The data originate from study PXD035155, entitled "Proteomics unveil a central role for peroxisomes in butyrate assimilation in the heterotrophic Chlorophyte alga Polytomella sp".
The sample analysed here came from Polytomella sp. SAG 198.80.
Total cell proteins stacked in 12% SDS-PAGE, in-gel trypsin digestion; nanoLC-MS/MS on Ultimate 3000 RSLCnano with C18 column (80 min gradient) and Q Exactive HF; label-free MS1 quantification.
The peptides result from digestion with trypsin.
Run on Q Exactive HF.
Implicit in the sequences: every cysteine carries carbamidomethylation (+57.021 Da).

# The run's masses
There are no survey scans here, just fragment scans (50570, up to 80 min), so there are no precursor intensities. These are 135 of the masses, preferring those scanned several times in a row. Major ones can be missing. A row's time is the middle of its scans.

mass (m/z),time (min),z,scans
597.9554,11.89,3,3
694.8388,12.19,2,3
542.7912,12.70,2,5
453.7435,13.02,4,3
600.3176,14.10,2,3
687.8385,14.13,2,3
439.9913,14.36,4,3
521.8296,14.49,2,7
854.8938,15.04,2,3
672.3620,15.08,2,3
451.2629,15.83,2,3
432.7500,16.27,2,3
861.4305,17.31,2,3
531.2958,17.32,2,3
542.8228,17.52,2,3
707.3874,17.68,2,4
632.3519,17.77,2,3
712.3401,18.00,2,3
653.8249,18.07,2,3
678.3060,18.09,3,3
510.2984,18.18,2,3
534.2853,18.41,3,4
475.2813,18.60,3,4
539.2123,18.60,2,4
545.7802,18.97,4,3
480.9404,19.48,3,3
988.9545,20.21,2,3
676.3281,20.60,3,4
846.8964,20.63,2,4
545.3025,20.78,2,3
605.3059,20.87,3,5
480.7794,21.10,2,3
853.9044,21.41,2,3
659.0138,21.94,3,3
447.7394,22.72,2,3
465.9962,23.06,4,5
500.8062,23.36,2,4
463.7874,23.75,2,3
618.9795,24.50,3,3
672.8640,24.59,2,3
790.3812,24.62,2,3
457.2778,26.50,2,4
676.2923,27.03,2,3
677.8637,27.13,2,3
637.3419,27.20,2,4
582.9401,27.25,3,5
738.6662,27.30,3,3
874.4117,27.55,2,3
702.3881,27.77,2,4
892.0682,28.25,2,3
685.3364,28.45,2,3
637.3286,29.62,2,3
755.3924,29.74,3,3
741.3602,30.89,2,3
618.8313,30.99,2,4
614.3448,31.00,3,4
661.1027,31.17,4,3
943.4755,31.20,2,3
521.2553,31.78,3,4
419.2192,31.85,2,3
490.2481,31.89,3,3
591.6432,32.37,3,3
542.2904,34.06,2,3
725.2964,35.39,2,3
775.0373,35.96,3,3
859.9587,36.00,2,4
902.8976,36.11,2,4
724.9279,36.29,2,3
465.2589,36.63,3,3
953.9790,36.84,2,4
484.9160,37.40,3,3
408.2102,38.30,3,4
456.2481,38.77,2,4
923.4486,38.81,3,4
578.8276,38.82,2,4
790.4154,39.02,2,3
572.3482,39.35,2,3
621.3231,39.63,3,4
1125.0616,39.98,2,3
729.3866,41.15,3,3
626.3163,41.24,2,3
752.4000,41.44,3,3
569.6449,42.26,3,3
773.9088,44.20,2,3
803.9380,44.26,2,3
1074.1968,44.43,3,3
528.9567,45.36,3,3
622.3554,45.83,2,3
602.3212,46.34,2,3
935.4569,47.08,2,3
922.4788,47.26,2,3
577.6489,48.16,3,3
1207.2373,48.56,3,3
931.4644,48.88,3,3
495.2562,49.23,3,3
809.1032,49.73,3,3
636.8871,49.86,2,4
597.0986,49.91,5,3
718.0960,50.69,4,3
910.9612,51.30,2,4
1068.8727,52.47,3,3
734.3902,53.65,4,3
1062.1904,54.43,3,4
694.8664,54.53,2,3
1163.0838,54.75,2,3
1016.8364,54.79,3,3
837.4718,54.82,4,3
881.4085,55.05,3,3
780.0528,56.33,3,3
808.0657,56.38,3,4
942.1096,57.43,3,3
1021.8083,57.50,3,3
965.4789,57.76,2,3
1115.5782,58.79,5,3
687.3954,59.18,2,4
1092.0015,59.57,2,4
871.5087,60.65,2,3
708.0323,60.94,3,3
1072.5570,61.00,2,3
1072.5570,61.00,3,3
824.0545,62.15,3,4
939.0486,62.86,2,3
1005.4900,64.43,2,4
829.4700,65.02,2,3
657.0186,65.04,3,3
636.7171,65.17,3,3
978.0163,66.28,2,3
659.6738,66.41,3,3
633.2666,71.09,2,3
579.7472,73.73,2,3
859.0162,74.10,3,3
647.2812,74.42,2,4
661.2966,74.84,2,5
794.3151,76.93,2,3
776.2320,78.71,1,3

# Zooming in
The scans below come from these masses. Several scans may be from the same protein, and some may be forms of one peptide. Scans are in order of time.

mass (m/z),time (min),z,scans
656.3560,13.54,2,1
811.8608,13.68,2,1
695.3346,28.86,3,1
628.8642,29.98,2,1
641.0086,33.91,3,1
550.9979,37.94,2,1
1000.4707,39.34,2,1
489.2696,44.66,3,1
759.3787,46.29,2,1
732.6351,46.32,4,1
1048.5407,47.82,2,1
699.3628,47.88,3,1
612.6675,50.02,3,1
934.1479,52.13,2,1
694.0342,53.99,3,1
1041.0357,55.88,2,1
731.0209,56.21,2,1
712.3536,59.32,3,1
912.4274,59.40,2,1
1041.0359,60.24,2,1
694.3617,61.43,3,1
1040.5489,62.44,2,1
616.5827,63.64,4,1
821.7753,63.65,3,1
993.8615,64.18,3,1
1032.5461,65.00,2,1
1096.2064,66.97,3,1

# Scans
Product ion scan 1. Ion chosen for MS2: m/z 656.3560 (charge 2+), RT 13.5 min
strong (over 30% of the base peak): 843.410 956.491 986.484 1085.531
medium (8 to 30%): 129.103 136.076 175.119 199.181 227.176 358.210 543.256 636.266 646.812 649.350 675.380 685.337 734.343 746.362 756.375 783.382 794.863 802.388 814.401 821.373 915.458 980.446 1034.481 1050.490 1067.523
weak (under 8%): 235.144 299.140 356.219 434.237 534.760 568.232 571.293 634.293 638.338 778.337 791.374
Peaks accounted for: 175.119: y1 | 434.237: y4 | 571.293: y5 | 685.337: y6 | 756.375: y7 | 843.410: y8 | 956.491: y9 | 1085.531: y10 | 227.176: b2 | 356.219: b3 | 1067.523: y10-H2O | 534.760: y10-NH3(2+) | 199.181: a2
Potential peptides:
- LLELSANHTASR, probability 99%

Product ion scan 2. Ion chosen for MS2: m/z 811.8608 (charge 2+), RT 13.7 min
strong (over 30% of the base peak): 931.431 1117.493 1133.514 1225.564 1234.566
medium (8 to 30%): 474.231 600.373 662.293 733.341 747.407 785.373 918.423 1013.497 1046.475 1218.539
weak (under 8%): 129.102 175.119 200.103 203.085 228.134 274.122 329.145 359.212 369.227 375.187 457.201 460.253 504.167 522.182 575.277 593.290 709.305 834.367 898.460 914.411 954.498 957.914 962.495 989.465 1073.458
Peaks accounted for: 175.119: y1 | 474.231: y4 | 662.293: y6 | 931.431: y9 | 1117.493: y11 | 1218.539: y12 | 457.201: y4-NH3 | 914.411: y9-NH3
Potential peptides:
- GLSM(ox)TGEPTAGMPSDR, probability 99%

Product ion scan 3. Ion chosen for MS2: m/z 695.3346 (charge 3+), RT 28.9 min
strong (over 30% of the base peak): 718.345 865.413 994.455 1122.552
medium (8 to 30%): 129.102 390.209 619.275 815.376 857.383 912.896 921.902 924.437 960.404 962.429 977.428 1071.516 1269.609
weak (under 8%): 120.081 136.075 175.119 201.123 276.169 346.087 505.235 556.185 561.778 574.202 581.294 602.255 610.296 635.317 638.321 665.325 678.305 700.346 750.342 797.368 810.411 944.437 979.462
Peaks accounted for: 175.119: y1 | 390.209: y3 | 505.235: y4 | 619.275: y5 | 718.345: y6 | 865.413: y7 | 994.455: y8 | 1122.552: y9 | 561.778: y9(2+) | 1269.609: y10 | 635.317: y10(2+) | 750.342: y12(2+) | 857.383: y14(2+) | 921.902: y15(2+) | 700.346: b6 | 815.376: b7 | 962.429: b8 | 610.296: b10(2+) | 602.255: y5-NH3 | 977.428: y8-NH3 | 912.896: y15-H2O(2+) | 797.368: b7-H2O | 944.437: b8-H2O | 276.169: int. FK | 346.087: int. DDD | 120.081: F immonium
Potential peptides:
- KIEVDDDFKEFVNDQSR, probability 99%

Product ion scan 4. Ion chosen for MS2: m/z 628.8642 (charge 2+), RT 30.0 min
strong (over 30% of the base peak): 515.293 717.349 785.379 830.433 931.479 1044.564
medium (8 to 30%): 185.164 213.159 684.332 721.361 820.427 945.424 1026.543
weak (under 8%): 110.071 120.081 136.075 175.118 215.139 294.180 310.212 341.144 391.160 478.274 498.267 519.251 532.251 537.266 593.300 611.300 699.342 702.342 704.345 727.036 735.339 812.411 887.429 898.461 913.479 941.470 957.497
Peaks accounted for: 175.118: y1 | 515.293: y5 | 717.349: y7 | 830.433: y8 | 931.479: y9 | 1044.564: y10 | 213.159: b2 | 498.267: y5-NH3 | 699.342: y7-H2O | 185.164: a2 | 215.139: int. LT
Potential peptides:
- VLLTLSDGPSVR, probability 99%

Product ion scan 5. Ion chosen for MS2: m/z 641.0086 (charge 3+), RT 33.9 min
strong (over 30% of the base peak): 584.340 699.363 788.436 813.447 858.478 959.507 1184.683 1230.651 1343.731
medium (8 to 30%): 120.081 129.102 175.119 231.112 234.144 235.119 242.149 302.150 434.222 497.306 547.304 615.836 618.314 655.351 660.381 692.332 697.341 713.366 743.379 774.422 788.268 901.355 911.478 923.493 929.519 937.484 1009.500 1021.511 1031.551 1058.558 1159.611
Peaks accounted for: 234.144: y2 | 434.222: y4 | 547.304: y5 | 660.381: y6 | 788.436: y7 | 1184.683: y11 | 129.102: y1-H2O | 584.340: y11-NH3(2+) | 231.112: a3
Potential peptides:
- SGNVQNHPSVLQIIAESK, probability 90%

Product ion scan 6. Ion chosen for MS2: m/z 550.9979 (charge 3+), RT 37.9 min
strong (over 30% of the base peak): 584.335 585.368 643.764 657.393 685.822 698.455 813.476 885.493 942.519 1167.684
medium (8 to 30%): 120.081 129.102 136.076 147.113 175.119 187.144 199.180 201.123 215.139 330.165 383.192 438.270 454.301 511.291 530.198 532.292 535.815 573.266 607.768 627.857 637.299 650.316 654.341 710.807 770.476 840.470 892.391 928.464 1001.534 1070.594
Peaks accounted for: 175.119: y1 | 585.368: y5 | 698.455: y6 | 813.476: y7 | 942.519: y8 | 535.815: y9(2+) | 1167.684: y10 | 584.335: y10(2+) | 627.857: y11(2+) | 199.180: a2
Potential peptides:
- LIAVSPKEDLPSLLR, probability 99%

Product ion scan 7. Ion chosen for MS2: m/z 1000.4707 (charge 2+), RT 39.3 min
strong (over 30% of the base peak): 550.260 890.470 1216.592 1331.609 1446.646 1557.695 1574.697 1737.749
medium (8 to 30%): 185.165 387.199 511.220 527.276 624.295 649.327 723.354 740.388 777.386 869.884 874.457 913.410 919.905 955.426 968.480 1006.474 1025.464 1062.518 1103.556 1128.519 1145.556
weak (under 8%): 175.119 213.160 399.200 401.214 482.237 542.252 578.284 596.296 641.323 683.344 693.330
Peaks accounted for: no assignments
Potential peptides: unidentified

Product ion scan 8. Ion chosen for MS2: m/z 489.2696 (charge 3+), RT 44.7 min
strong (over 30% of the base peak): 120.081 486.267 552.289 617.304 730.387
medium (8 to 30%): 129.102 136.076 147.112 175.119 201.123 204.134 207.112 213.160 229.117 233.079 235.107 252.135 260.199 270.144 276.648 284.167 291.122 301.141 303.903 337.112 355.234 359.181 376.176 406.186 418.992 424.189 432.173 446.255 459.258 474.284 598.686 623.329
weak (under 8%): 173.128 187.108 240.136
Peaks accounted for: 147.112: y1 | 284.167: y2 | 552.289: y5 | 276.648: y5(2+) | 623.329: y6 | 376.176: b3 | 617.304: b5 | 730.387: b6 | 129.102: y1-H2O | 355.234: int. LQL | 486.267: int. PFLQ | 120.081: F immonium
Potential peptides:
- MPFLQLLAPGNHK, probability 99%

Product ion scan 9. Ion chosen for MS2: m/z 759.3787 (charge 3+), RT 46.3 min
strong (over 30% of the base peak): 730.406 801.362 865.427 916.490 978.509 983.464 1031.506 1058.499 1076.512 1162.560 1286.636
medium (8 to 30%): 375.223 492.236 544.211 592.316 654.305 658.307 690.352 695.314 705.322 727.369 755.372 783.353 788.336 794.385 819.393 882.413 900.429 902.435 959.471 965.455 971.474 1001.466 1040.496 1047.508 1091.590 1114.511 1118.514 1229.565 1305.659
Peaks accounted for: 375.223: y3 | 730.406: y7 | 916.490: y8 | 1031.506: y9 | 1162.560: y10 | 801.362: b7 | 900.429: b8 | 1001.466: b9 | 794.385: y14-NH3(2+) | 654.305: b6-H2O | 783.353: b7-H2O | 882.413: b8-H2O | 983.464: b9-H2O | 492.236: b9-H2O(2+)
Potential peptides:
- ELKDGEEVTLMDWGNAIVEK, probability 90%

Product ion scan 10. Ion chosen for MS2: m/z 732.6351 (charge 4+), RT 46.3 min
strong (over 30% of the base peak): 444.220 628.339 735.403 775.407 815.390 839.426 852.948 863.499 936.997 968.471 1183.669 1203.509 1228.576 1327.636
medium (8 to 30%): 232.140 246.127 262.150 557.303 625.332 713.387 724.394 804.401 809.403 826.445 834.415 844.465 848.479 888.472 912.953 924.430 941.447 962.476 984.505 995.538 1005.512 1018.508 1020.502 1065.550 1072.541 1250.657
Peaks accounted for: 232.140: y2 | 444.220: y4 | 557.303: y5 | 628.339: y6 | 775.407: y7 | 1183.669: y11 | 625.332: b5 | 724.394: b6 | 839.426: b7 | 968.471: b8 | 1228.576: b10 | 1327.636: b11 | 1020.502: b18(2+) | 962.476: b17-NH3(2+)
Potential peptides:
- KGYYIVDEPYVSSDKPVVLFAIPDGR, probability 99%

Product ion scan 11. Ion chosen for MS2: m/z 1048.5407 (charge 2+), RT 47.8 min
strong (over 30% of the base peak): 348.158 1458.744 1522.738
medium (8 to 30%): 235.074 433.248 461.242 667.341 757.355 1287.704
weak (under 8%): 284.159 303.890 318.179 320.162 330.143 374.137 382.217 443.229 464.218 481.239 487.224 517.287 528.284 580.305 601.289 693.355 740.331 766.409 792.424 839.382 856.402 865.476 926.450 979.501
Peaks accounted for: 318.179: y3 | 481.239: y4 | 580.305: y5 | 667.341: y6 | 766.409: y7 | 865.476: y8 | 235.074: b2 | 348.158: b3 | 461.242: b4 | 464.218: y4-NH3 | 284.159: b3-CH4SO | 443.229: b4-H2O | 320.162: a3 | 433.248: a4 | 374.137: int. PEM(ox) | 487.224: int. IPEM(ox)
Potential peptides:
- SM(ox)LIIPEM(ox)IGNVVSVYNGK, probability 99%

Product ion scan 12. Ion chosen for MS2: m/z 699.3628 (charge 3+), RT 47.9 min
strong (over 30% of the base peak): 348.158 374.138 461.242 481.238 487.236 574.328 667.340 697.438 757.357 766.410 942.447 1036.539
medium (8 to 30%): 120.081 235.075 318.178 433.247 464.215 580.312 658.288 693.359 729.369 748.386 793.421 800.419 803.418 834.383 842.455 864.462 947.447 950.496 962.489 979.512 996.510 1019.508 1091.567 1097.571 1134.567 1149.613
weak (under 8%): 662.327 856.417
The same neutral mass as scan 11, in a different charge state and at about the same time. Shared peaks include that scan's b2, b3, b4, y3, y4, y5, y6 and y7.
Peaks accounted for: 318.178: y3 | 481.238: y4 | 580.312: y5 | 667.340: y6 | 766.410: y7 | 433.247: y8(2+) | 979.512: y9 | 1036.539: y10 | 1149.613: y11 | 235.075: b2 | 348.158: b3 | 461.242: b4 | 574.328: b5 | 800.419: b7 | 947.447: b8 | 464.215: y4-NH3 | 748.386: y7-H2O | 962.489: y9-NH3 | 1019.508: y10-NH3 | 996.510: y18-NH3(2+) | 693.359: precursor-H2O(3+) | 374.138: int. PEM(ox) | 658.288: int. PEM(ox)IGN
Potential peptides:
- SM(ox)LIIPEM(ox)IGNVVSVYNGK, probability 99%

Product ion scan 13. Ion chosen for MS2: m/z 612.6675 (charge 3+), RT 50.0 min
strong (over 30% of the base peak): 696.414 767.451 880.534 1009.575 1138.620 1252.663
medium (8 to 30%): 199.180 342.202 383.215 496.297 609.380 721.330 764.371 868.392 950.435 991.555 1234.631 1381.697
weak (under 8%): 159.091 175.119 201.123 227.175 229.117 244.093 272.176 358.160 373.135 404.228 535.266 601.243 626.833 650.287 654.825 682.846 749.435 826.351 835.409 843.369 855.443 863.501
Peaks accounted for: 175.119: y1 | 383.215: y3 | 496.297: y4 | 609.380: y5 | 696.414: y6 | 767.451: y7 | 880.534: y8 | 1009.575: y9 | 1138.620: y10 | 1252.663: y11 | 626.833: y11(2+) | 1381.697: y12 | 227.175: b2 | 342.202: b3 | 749.435: y7-H2O | 863.501: y8-NH3 | 682.846: y12-NH3(2+) | 199.180: a2 | 201.123: int. SL | 229.117: int. LD | 244.093: int. EN | 358.160: int. DLE | 373.135: int. ENE
Potential peptides:
- LLDLENEELASLLHAR, probability 99%

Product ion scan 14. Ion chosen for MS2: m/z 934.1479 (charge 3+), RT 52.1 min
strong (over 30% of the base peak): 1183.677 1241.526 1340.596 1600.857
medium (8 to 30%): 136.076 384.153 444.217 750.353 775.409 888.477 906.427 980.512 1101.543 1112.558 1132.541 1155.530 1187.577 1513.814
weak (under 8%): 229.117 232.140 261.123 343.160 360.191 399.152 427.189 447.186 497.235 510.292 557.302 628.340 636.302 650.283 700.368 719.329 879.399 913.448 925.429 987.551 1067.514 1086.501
Peaks accounted for: 232.140: y2 | 444.217: y4 | 557.302: y5 | 628.340: y6 | 775.409: y7 | 888.477: y8 | 987.551: y9 | 1183.677: y11 | 1513.814: y14 | 1600.857: y15 | 980.512: y18(2+) | 384.153: b3 | 497.235: b4 | 427.189: y4-NH3 | 261.123: int. PY | 360.191: int. PYV | 136.076: Y immonium
Potential peptides:
- GYYIVDEPYVSSDKPVVLFAIPDGR at M+1, probability 99%

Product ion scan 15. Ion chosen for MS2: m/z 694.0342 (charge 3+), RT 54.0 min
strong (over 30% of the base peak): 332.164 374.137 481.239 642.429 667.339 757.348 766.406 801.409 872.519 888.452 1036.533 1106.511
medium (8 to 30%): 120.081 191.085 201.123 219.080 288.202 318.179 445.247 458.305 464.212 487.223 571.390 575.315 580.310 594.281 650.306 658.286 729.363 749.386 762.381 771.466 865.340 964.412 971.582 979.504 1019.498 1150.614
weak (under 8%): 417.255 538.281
Compared with scan 12, this peptide measures about 15.99 Da lighter. The peaks in common include that scan's y3, y4, y5, y6, y7, y9 and y10. Moved by the same mass: scan 12's b3 to 332.164, b4 to 445.247.
Peaks accounted for: 318.179: y3 | 481.239: y4 | 580.310: y5 | 667.339: y6 | 766.406: y7 | 979.504: y9 | 1036.533: y10 | 575.315: y11(2+) | 219.080: b2 | 332.164: b3 | 445.247: b4 | 464.212: y4-NH3 | 650.306: y6-NH3 | 749.386: y7-NH3 | 1019.498: y10-NH3 | 191.085: a2 | 417.255: a4 | 374.137: int. PEM(ox) | 487.223: int. IPEM(ox) | 658.286: int. PEM(ox)IGN
Potential peptides:
- SMLIIPEM(ox)IGNVVSVYNGK, probability 99%

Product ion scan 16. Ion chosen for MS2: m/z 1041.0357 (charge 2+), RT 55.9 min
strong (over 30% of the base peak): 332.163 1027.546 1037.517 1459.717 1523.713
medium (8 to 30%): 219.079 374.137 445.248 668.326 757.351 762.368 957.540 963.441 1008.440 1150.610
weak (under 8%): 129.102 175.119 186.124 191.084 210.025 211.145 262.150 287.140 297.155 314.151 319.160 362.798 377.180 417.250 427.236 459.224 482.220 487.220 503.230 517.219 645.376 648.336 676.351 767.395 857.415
Relative to scan 15, the neutral mass is about 0.98 Da heavier. Shared peaks include that scan's b2, b3 and b4. Shifted by that mass: scan 15's y3 to 319.160, y4 to 482.220, y6 to 668.326, y7 to 767.395, y10 to 1037.517.
Peaks accounted for: 319.160: y3 | 482.220: y4 | 668.326: y6 | 767.395: y7 | 1037.517: y10 | 1150.610: y11 | 1523.713: y14 | 762.368: y14(2+) | 219.079: b2 | 332.163: b3 | 445.248: b4 | 129.102: y1-H2O | 186.124: y2-H2O | 314.151: b3-H2O | 427.236: b4-H2O | 191.084: a2 | 417.250: a4 | 211.145: int. IP | 374.137: int. PEM(ox) | 487.220: int. IPEM(ox)
Potential peptides:
- SMLIIPEM(ox)IGNVVSVYN(deam)GK, probability 98%

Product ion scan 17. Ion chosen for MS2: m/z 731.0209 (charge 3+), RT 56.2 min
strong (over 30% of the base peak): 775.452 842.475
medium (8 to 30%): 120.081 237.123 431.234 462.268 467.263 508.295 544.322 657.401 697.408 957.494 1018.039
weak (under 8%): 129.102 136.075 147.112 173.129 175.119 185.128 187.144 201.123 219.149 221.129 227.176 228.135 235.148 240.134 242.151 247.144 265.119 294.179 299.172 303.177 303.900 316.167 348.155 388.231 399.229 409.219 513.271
Peaks accounted for: 175.119: y1 | 303.177: y2 | 431.234: y3 | 544.322: y4 | 657.401: y5 | 842.475: y7 | 265.119: b2 | 348.155: b3-H2O | 237.123: a2 | 173.129: int. LS-CO | 201.123: int. LS | 227.176: int. LI | 242.151: int. QL | 299.172: int. GQL | 120.081: F immonium | 136.075: Y immonium
Potential peptides:
- TYTFEELSDNFGQLIQQR at M+2, probability 80%
- TYTFEELSDN(deam)FGQLIQQR at M+1, probability 10%

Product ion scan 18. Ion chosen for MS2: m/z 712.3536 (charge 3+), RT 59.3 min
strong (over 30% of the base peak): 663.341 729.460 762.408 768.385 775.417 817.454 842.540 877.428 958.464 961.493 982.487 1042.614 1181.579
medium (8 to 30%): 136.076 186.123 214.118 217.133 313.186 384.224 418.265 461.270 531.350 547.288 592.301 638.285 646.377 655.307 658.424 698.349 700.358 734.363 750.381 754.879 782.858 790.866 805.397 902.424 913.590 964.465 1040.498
Peaks accounted for: 592.301: y5 | 663.341: y6 | 762.408: y7 | 877.428: y8 | 1040.498: y9 | 655.307: b7 | 768.385: b8 | 982.487: b10 | 638.285: b7-NH3 | 750.381: b8-H2O | 964.465: b10-H2O | 136.076: Y immonium
Potential peptides:
- QPSGADVLVDLYDVATTSQR, probability 90%

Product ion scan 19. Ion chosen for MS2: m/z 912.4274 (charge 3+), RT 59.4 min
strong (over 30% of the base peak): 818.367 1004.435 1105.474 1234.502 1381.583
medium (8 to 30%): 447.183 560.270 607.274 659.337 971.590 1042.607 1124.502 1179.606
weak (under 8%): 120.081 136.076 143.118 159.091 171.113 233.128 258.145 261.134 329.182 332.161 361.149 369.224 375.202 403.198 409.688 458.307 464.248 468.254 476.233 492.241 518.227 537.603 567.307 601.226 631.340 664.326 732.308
Peaks accounted for: no assignments
Potential peptides: no peptide assigned

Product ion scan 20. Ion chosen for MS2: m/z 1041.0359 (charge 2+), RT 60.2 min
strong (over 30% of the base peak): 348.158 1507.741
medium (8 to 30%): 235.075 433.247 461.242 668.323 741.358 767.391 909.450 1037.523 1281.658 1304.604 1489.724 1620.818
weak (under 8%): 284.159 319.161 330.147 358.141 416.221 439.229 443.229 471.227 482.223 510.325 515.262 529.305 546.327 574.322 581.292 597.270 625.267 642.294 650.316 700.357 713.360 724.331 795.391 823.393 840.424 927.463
The same precursor as scan 16, but 4 min later. A modification may sit on another residue here, which would move the fragments between the two sites. The peaks in common include that scan's y3, y4, y6, y7 and y10.
Peaks accounted for: 319.161: y3 | 482.223: y4 | 581.292: y5 | 668.323: y6 | 767.391: y7 | 1037.523: y10 | 1281.658: y12 | 1507.741: y14 | 1620.818: y15 | 235.075: b2 | 348.158: b3 | 461.242: b4 | 574.322: b5 | 650.316: y6-H2O | 1489.724: y14-H2O | 284.159: b3-CH4SO | 330.147: b3-H2O | 443.229: b4-H2O | 510.325: b5-CH4SO | 433.247: a4 | 546.327: a5 | 358.141: int. PEM | 471.227: int. IPEM | 642.294: int. PEMIGN
Potential peptides:
- SM(ox)LIIPEMIGNVVSVYN(deam)GK, probability 95%

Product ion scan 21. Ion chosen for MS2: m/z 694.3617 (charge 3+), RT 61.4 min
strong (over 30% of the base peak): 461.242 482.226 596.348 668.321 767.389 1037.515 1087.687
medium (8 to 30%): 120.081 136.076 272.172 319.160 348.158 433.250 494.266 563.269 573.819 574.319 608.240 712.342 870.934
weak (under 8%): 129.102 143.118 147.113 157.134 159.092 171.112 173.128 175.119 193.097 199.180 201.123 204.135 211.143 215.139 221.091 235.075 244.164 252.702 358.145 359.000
Same neutral mass as scan 20, in a different charge state. Recurring here: that scan's b3, b4, b5, y3, y4, y6, y7 and y10.
Peaks accounted for: 147.113: y1 | 204.135: y2 | 319.160: y3 | 482.226: y4 | 668.321: y6 | 767.389: y7 | 1037.515: y10 | 235.075: b2 | 348.158: b3 | 461.242: b4 | 574.319: b5 | 129.102: y1-H2O | 433.250: a4 | 143.118: int. IG-CO | 171.112: int. IG | 211.143: int. IP | 358.145: int. PEM | 136.076: Y immonium
Potential peptides:
- SM(ox)LIIPEMIGNVVSVYN(deam)GK, probability 99%

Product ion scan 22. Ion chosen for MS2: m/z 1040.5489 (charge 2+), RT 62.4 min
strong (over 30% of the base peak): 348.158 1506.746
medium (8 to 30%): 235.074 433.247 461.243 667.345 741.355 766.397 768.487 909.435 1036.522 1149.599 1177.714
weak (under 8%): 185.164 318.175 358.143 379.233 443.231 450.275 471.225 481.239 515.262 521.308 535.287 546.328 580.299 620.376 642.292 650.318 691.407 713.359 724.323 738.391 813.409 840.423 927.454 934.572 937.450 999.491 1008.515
The same neutral mass as scan 15, in a different charge state, but 8 min later. A modification may sit on another residue here, which would move the fragments between the two sites. Shared peaks include that scan's y3, y4, y5, y6, y7 and y10.
Peaks accounted for: 318.175: y3 | 481.239: y4 | 580.299: y5 | 667.345: y6 | 766.397: y7 | 1036.522: y10 | 1506.746: y14 | 235.074: b2 | 348.158: b3 | 461.243: b4 | 650.318: y6-NH3 | 443.231: b4-H2O | 433.247: a4 | 358.143: int. PEM | 471.225: int. IPEM | 642.292: int. PEMIGN
Potential peptides:
- SM(ox)LIIPEMIGNVVSVYNGK, probability 99%

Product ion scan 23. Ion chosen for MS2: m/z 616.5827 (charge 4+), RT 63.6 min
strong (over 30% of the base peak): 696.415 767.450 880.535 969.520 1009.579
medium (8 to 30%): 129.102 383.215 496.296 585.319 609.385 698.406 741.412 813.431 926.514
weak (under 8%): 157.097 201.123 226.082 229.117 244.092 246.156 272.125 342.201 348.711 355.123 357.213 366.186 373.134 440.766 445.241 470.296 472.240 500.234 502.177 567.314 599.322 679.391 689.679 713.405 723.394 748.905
Compared with scan 13, this peptide measures about 627.32 Da heavier. Shared peaks include scan 13's y3, y4, y5, y6, y7, y8 and y9. Shifted by that mass: that scan's b3 to 969.520 (b9 here).
Peaks accounted for: 246.156: y2 | 383.215: y3 | 496.296: y4 | 609.385: y5 | 696.415: y6 | 348.711: y6(2+) | 767.450: y7 | 880.535: y8 | 440.766: y8(2+) | 1009.579: y9 | 157.097: b2 | 272.125: b3 | 500.234: b5 | 741.412: b7 | 969.520: b9 | 366.186: y3-NH3 | 679.391: y6-NH3 | 723.394: b7-H2O | 129.102: a2 | 472.240: a5 | 201.123: int. SL | 226.082: int. EN-H2O | 229.117: int. DL | 244.092: int. EN | 342.201: int. LLD | 355.123: int. ENE-H2O | 357.213: int. LDK | 373.134: int. ENE | 470.296: int. LDKL | 502.177: int. ENEE
Potential peptides:
- GVDLDKLLDLENEELASLLHAR, probability 99%

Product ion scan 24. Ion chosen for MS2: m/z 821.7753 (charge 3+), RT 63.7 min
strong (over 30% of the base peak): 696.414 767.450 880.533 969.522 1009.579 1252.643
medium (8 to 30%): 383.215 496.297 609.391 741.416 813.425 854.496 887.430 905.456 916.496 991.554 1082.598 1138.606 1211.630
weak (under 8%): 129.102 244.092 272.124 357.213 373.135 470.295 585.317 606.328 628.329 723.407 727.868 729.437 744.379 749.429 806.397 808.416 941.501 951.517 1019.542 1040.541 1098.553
The same neutral mass as scan 23, at another charge and at about the same time. Shared peaks include scan 23's b9, y3, y4, y5, y6, y7, y8 and y9.
Peaks accounted for: 383.215: y3 | 496.297: y4 | 609.391: y5 | 696.414: y6 | 767.450: y7 | 880.533: y8 | 1009.579: y9 | 1138.606: y10 | 1252.643: y11 | 272.124: b3 | 628.329: b6 | 741.416: b7 | 854.496: b8 | 969.522: b9 | 1082.598: b10 | 1211.630: b11 | 606.328: b11(2+) | 727.868: b13(2+) | 749.429: y7-H2O | 991.554: y9-H2O | 723.407: b7-H2O | 951.517: b9-H2O | 129.102: a2 | 244.092: int. EN | 357.213: int. LDK | 373.135: int. ENE | 470.295: int. LDKL
Potential peptides:
- GVDLDKLLDLENEELASLLHAR, probability 99%

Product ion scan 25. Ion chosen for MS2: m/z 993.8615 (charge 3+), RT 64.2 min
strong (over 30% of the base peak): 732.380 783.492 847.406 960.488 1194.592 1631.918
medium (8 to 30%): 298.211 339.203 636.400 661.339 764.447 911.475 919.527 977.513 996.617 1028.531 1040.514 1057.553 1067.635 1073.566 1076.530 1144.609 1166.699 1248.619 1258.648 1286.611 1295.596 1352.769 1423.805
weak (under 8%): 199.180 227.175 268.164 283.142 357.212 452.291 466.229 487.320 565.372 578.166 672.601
Peaks accounted for: 487.320: y4 | 911.475: y7 | 1040.514: y8 | 1286.611: y10 | 227.175: b2 | 298.211: b3 | 199.180: a2
Potential peptides:
- LLAFPLQILAQQASAQM(ox)VEM(ox)NYNLIK, probability 60%
- another sequence or form, probability 40%

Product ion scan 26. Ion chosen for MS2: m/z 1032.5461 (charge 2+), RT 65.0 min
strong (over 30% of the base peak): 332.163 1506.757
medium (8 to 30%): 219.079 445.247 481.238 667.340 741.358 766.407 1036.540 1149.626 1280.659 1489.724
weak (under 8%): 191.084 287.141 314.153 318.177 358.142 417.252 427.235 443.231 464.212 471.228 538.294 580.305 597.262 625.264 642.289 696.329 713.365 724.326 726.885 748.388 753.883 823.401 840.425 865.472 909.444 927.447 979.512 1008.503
Compared with scan 15, this peptide measures about 16.00 Da lighter. Shared peaks include scan 15's b4, y3, y4, y5, y6, y7, y9 and y10.
Peaks accounted for: 318.177: y3 | 481.238: y4 | 580.305: y5 | 667.340: y6 | 766.407: y7 | 865.472: y8 | 979.512: y9 | 1036.540: y10 | 1149.626: y11 | 1280.659: y12 | 1506.757: y14 | 753.883: y14(2+) | 219.079: b2 | 332.163: b3 | 445.247: b4 | 464.212: y4-NH3 | 1489.724: y14-NH3 | 314.153: b3-H2O | 427.235: b4-H2O | 191.084: a2 | 417.252: a4 | 358.142: int. PEM | 471.228: int. IPEM | 642.289: int. PEMIGN
Potential peptides:
- SMLIIPEMIGNVVSVYNGK, probability 99%

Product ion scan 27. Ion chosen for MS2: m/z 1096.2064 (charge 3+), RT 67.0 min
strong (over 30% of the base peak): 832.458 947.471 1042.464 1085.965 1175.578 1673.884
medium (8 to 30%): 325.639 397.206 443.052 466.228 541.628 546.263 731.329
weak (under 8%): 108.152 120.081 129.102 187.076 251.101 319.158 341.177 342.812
Peaks accounted for: no assignments
Potential peptides: none found

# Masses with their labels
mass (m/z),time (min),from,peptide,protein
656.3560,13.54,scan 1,LLELSANHTASR,PUM-HD domain-containing protein (A0A7S0V379)
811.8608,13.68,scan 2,GLSM(ox)TGEPTAGMPSDR,Membrane insertase YidC/Oxa/ALB C-terminal domain-containing protein (A0A7S0VCD6)
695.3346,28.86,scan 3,KIEVDDDFKEFVNDQSR,glutamate--tRNA ligase (A6XGW7)
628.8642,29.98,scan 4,VLLTLSDGPSVR,glutamate--tRNA ligase (A6XGW7)
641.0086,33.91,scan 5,SGNVQNHPSVLQIIAESK,Uncharacterized protein (A0A7S0VQ69)
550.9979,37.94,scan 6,LIAVSPKEDLPSLLR,PUM-HD domain-containing protein (A0A7S0V379)
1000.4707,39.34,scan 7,not assigned,-
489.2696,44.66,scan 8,MPFLQLLAPGNHK,PUM-HD domain-containing protein (A0A7S0V379)
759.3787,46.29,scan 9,ELKDGEEVTLMDWGNAIVEK,glutamate--tRNA ligase (A6XGW7)
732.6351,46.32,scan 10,KGYYIVDEPYVSSDKPVVLFAIPDGR,glutamate--tRNA ligase (A6XGW7)
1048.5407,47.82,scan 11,SM(ox)LIIPEM(ox)IGNVVSVYNGK,40S ribosomal protein S15 (A0A7S0UPX5)
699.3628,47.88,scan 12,SM(ox)LIIPEM(ox)IGNVVSVYNGK,40S ribosomal protein S15 (A0A7S0UPX5)
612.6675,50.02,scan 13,LLDLENEELASLLHAR,40S ribosomal protein S15 (A0A7S0UPX5)
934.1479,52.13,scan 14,GYYIVDEPYVSSDKPVVLFAIPDGR at M+1,glutamate--tRNA ligase (A6XGW7)
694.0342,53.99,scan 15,SMLIIPEM(ox)IGNVVSVYNGK,40S ribosomal protein S15 (A0A7S0UPX5)
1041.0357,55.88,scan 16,SMLIIPEM(ox)IGNVVSVYN(deam)GK,40S ribosomal protein S15 (A0A7S0UPX5)
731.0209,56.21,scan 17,TYTFEELSDNFGQLIQQR at M+2 (uncertain),Uncharacterized protein (A0A7S0VQ69)
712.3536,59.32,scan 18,QPSGADVLVDLYDVATTSQR,PUM-HD domain-containing protein (A0A7S0V379)
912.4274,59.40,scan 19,not assigned,-
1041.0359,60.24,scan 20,SM(ox)LIIPEMIGNVVSVYN(deam)GK,40S ribosomal protein S15 (A0A7S0UPX5)
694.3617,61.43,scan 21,SM(ox)LIIPEMIGNVVSVYN(deam)GK,40S ribosomal protein S15 (A0A7S0UPX5)
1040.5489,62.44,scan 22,SM(ox)LIIPEMIGNVVSVYNGK,40S ribosomal protein S15 (A0A7S0UPX5)
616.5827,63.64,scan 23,GVDLDKLLDLENEELASLLHAR,40S ribosomal protein S15 (A0A7S0UPX5)
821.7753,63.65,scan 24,GVDLDKLLDLENEELASLLHAR,40S ribosomal protein S15 (A0A7S0UPX5)
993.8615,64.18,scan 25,LLAFPLQILAQQASAQM(ox)VEM(ox)NYNLIK (uncertain),"Membrane insertase YidC/Oxa/ALB C-terminal domain-containing protein (A0A7S0VCD6), if the peptide is right"
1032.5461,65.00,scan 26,SMLIIPEMIGNVVSVYNGK,40S ribosomal protein S15 (A0A7S0UPX5)
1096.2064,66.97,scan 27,not assigned,-

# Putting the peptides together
- Scans 1, 6, 8 and 18: 4 peptides of PUM-HD domain-containing protein (PPAR00522_LOCUS12425, A0A7S0V379, Polytomella parva). These scans cover residues 76-87, 128-142, 154-173 and 362-374 of its 498 residues.
- Scans 3, 4, 9, 10 and 14: 5 peptides of glutamate--tRNA ligase (A6XGW7, Polytomella parva). These scans cover residues 9-20, 54-73, 128-144 and 169-194 of its 195 residues.
- Scans 5 and 17: 2 peptides of Uncharacterized protein (PPAR00522_LOCUS20235, A0A7S0VQ69, Polytomella parva). These scans cover residues 808-825 and 1277-1294 of its 2000 residues.
- Scans 11, 12, 13, 15, 16, 20, 21, 22, 23, 24 and 26: 3 peptides of 40S ribosomal protein S15 (PPAR00522_LOCUS2500, A0A7S0UPX5, Polytomella parva). These scans cover residues 30-51 and 93-111 of its 156 residues.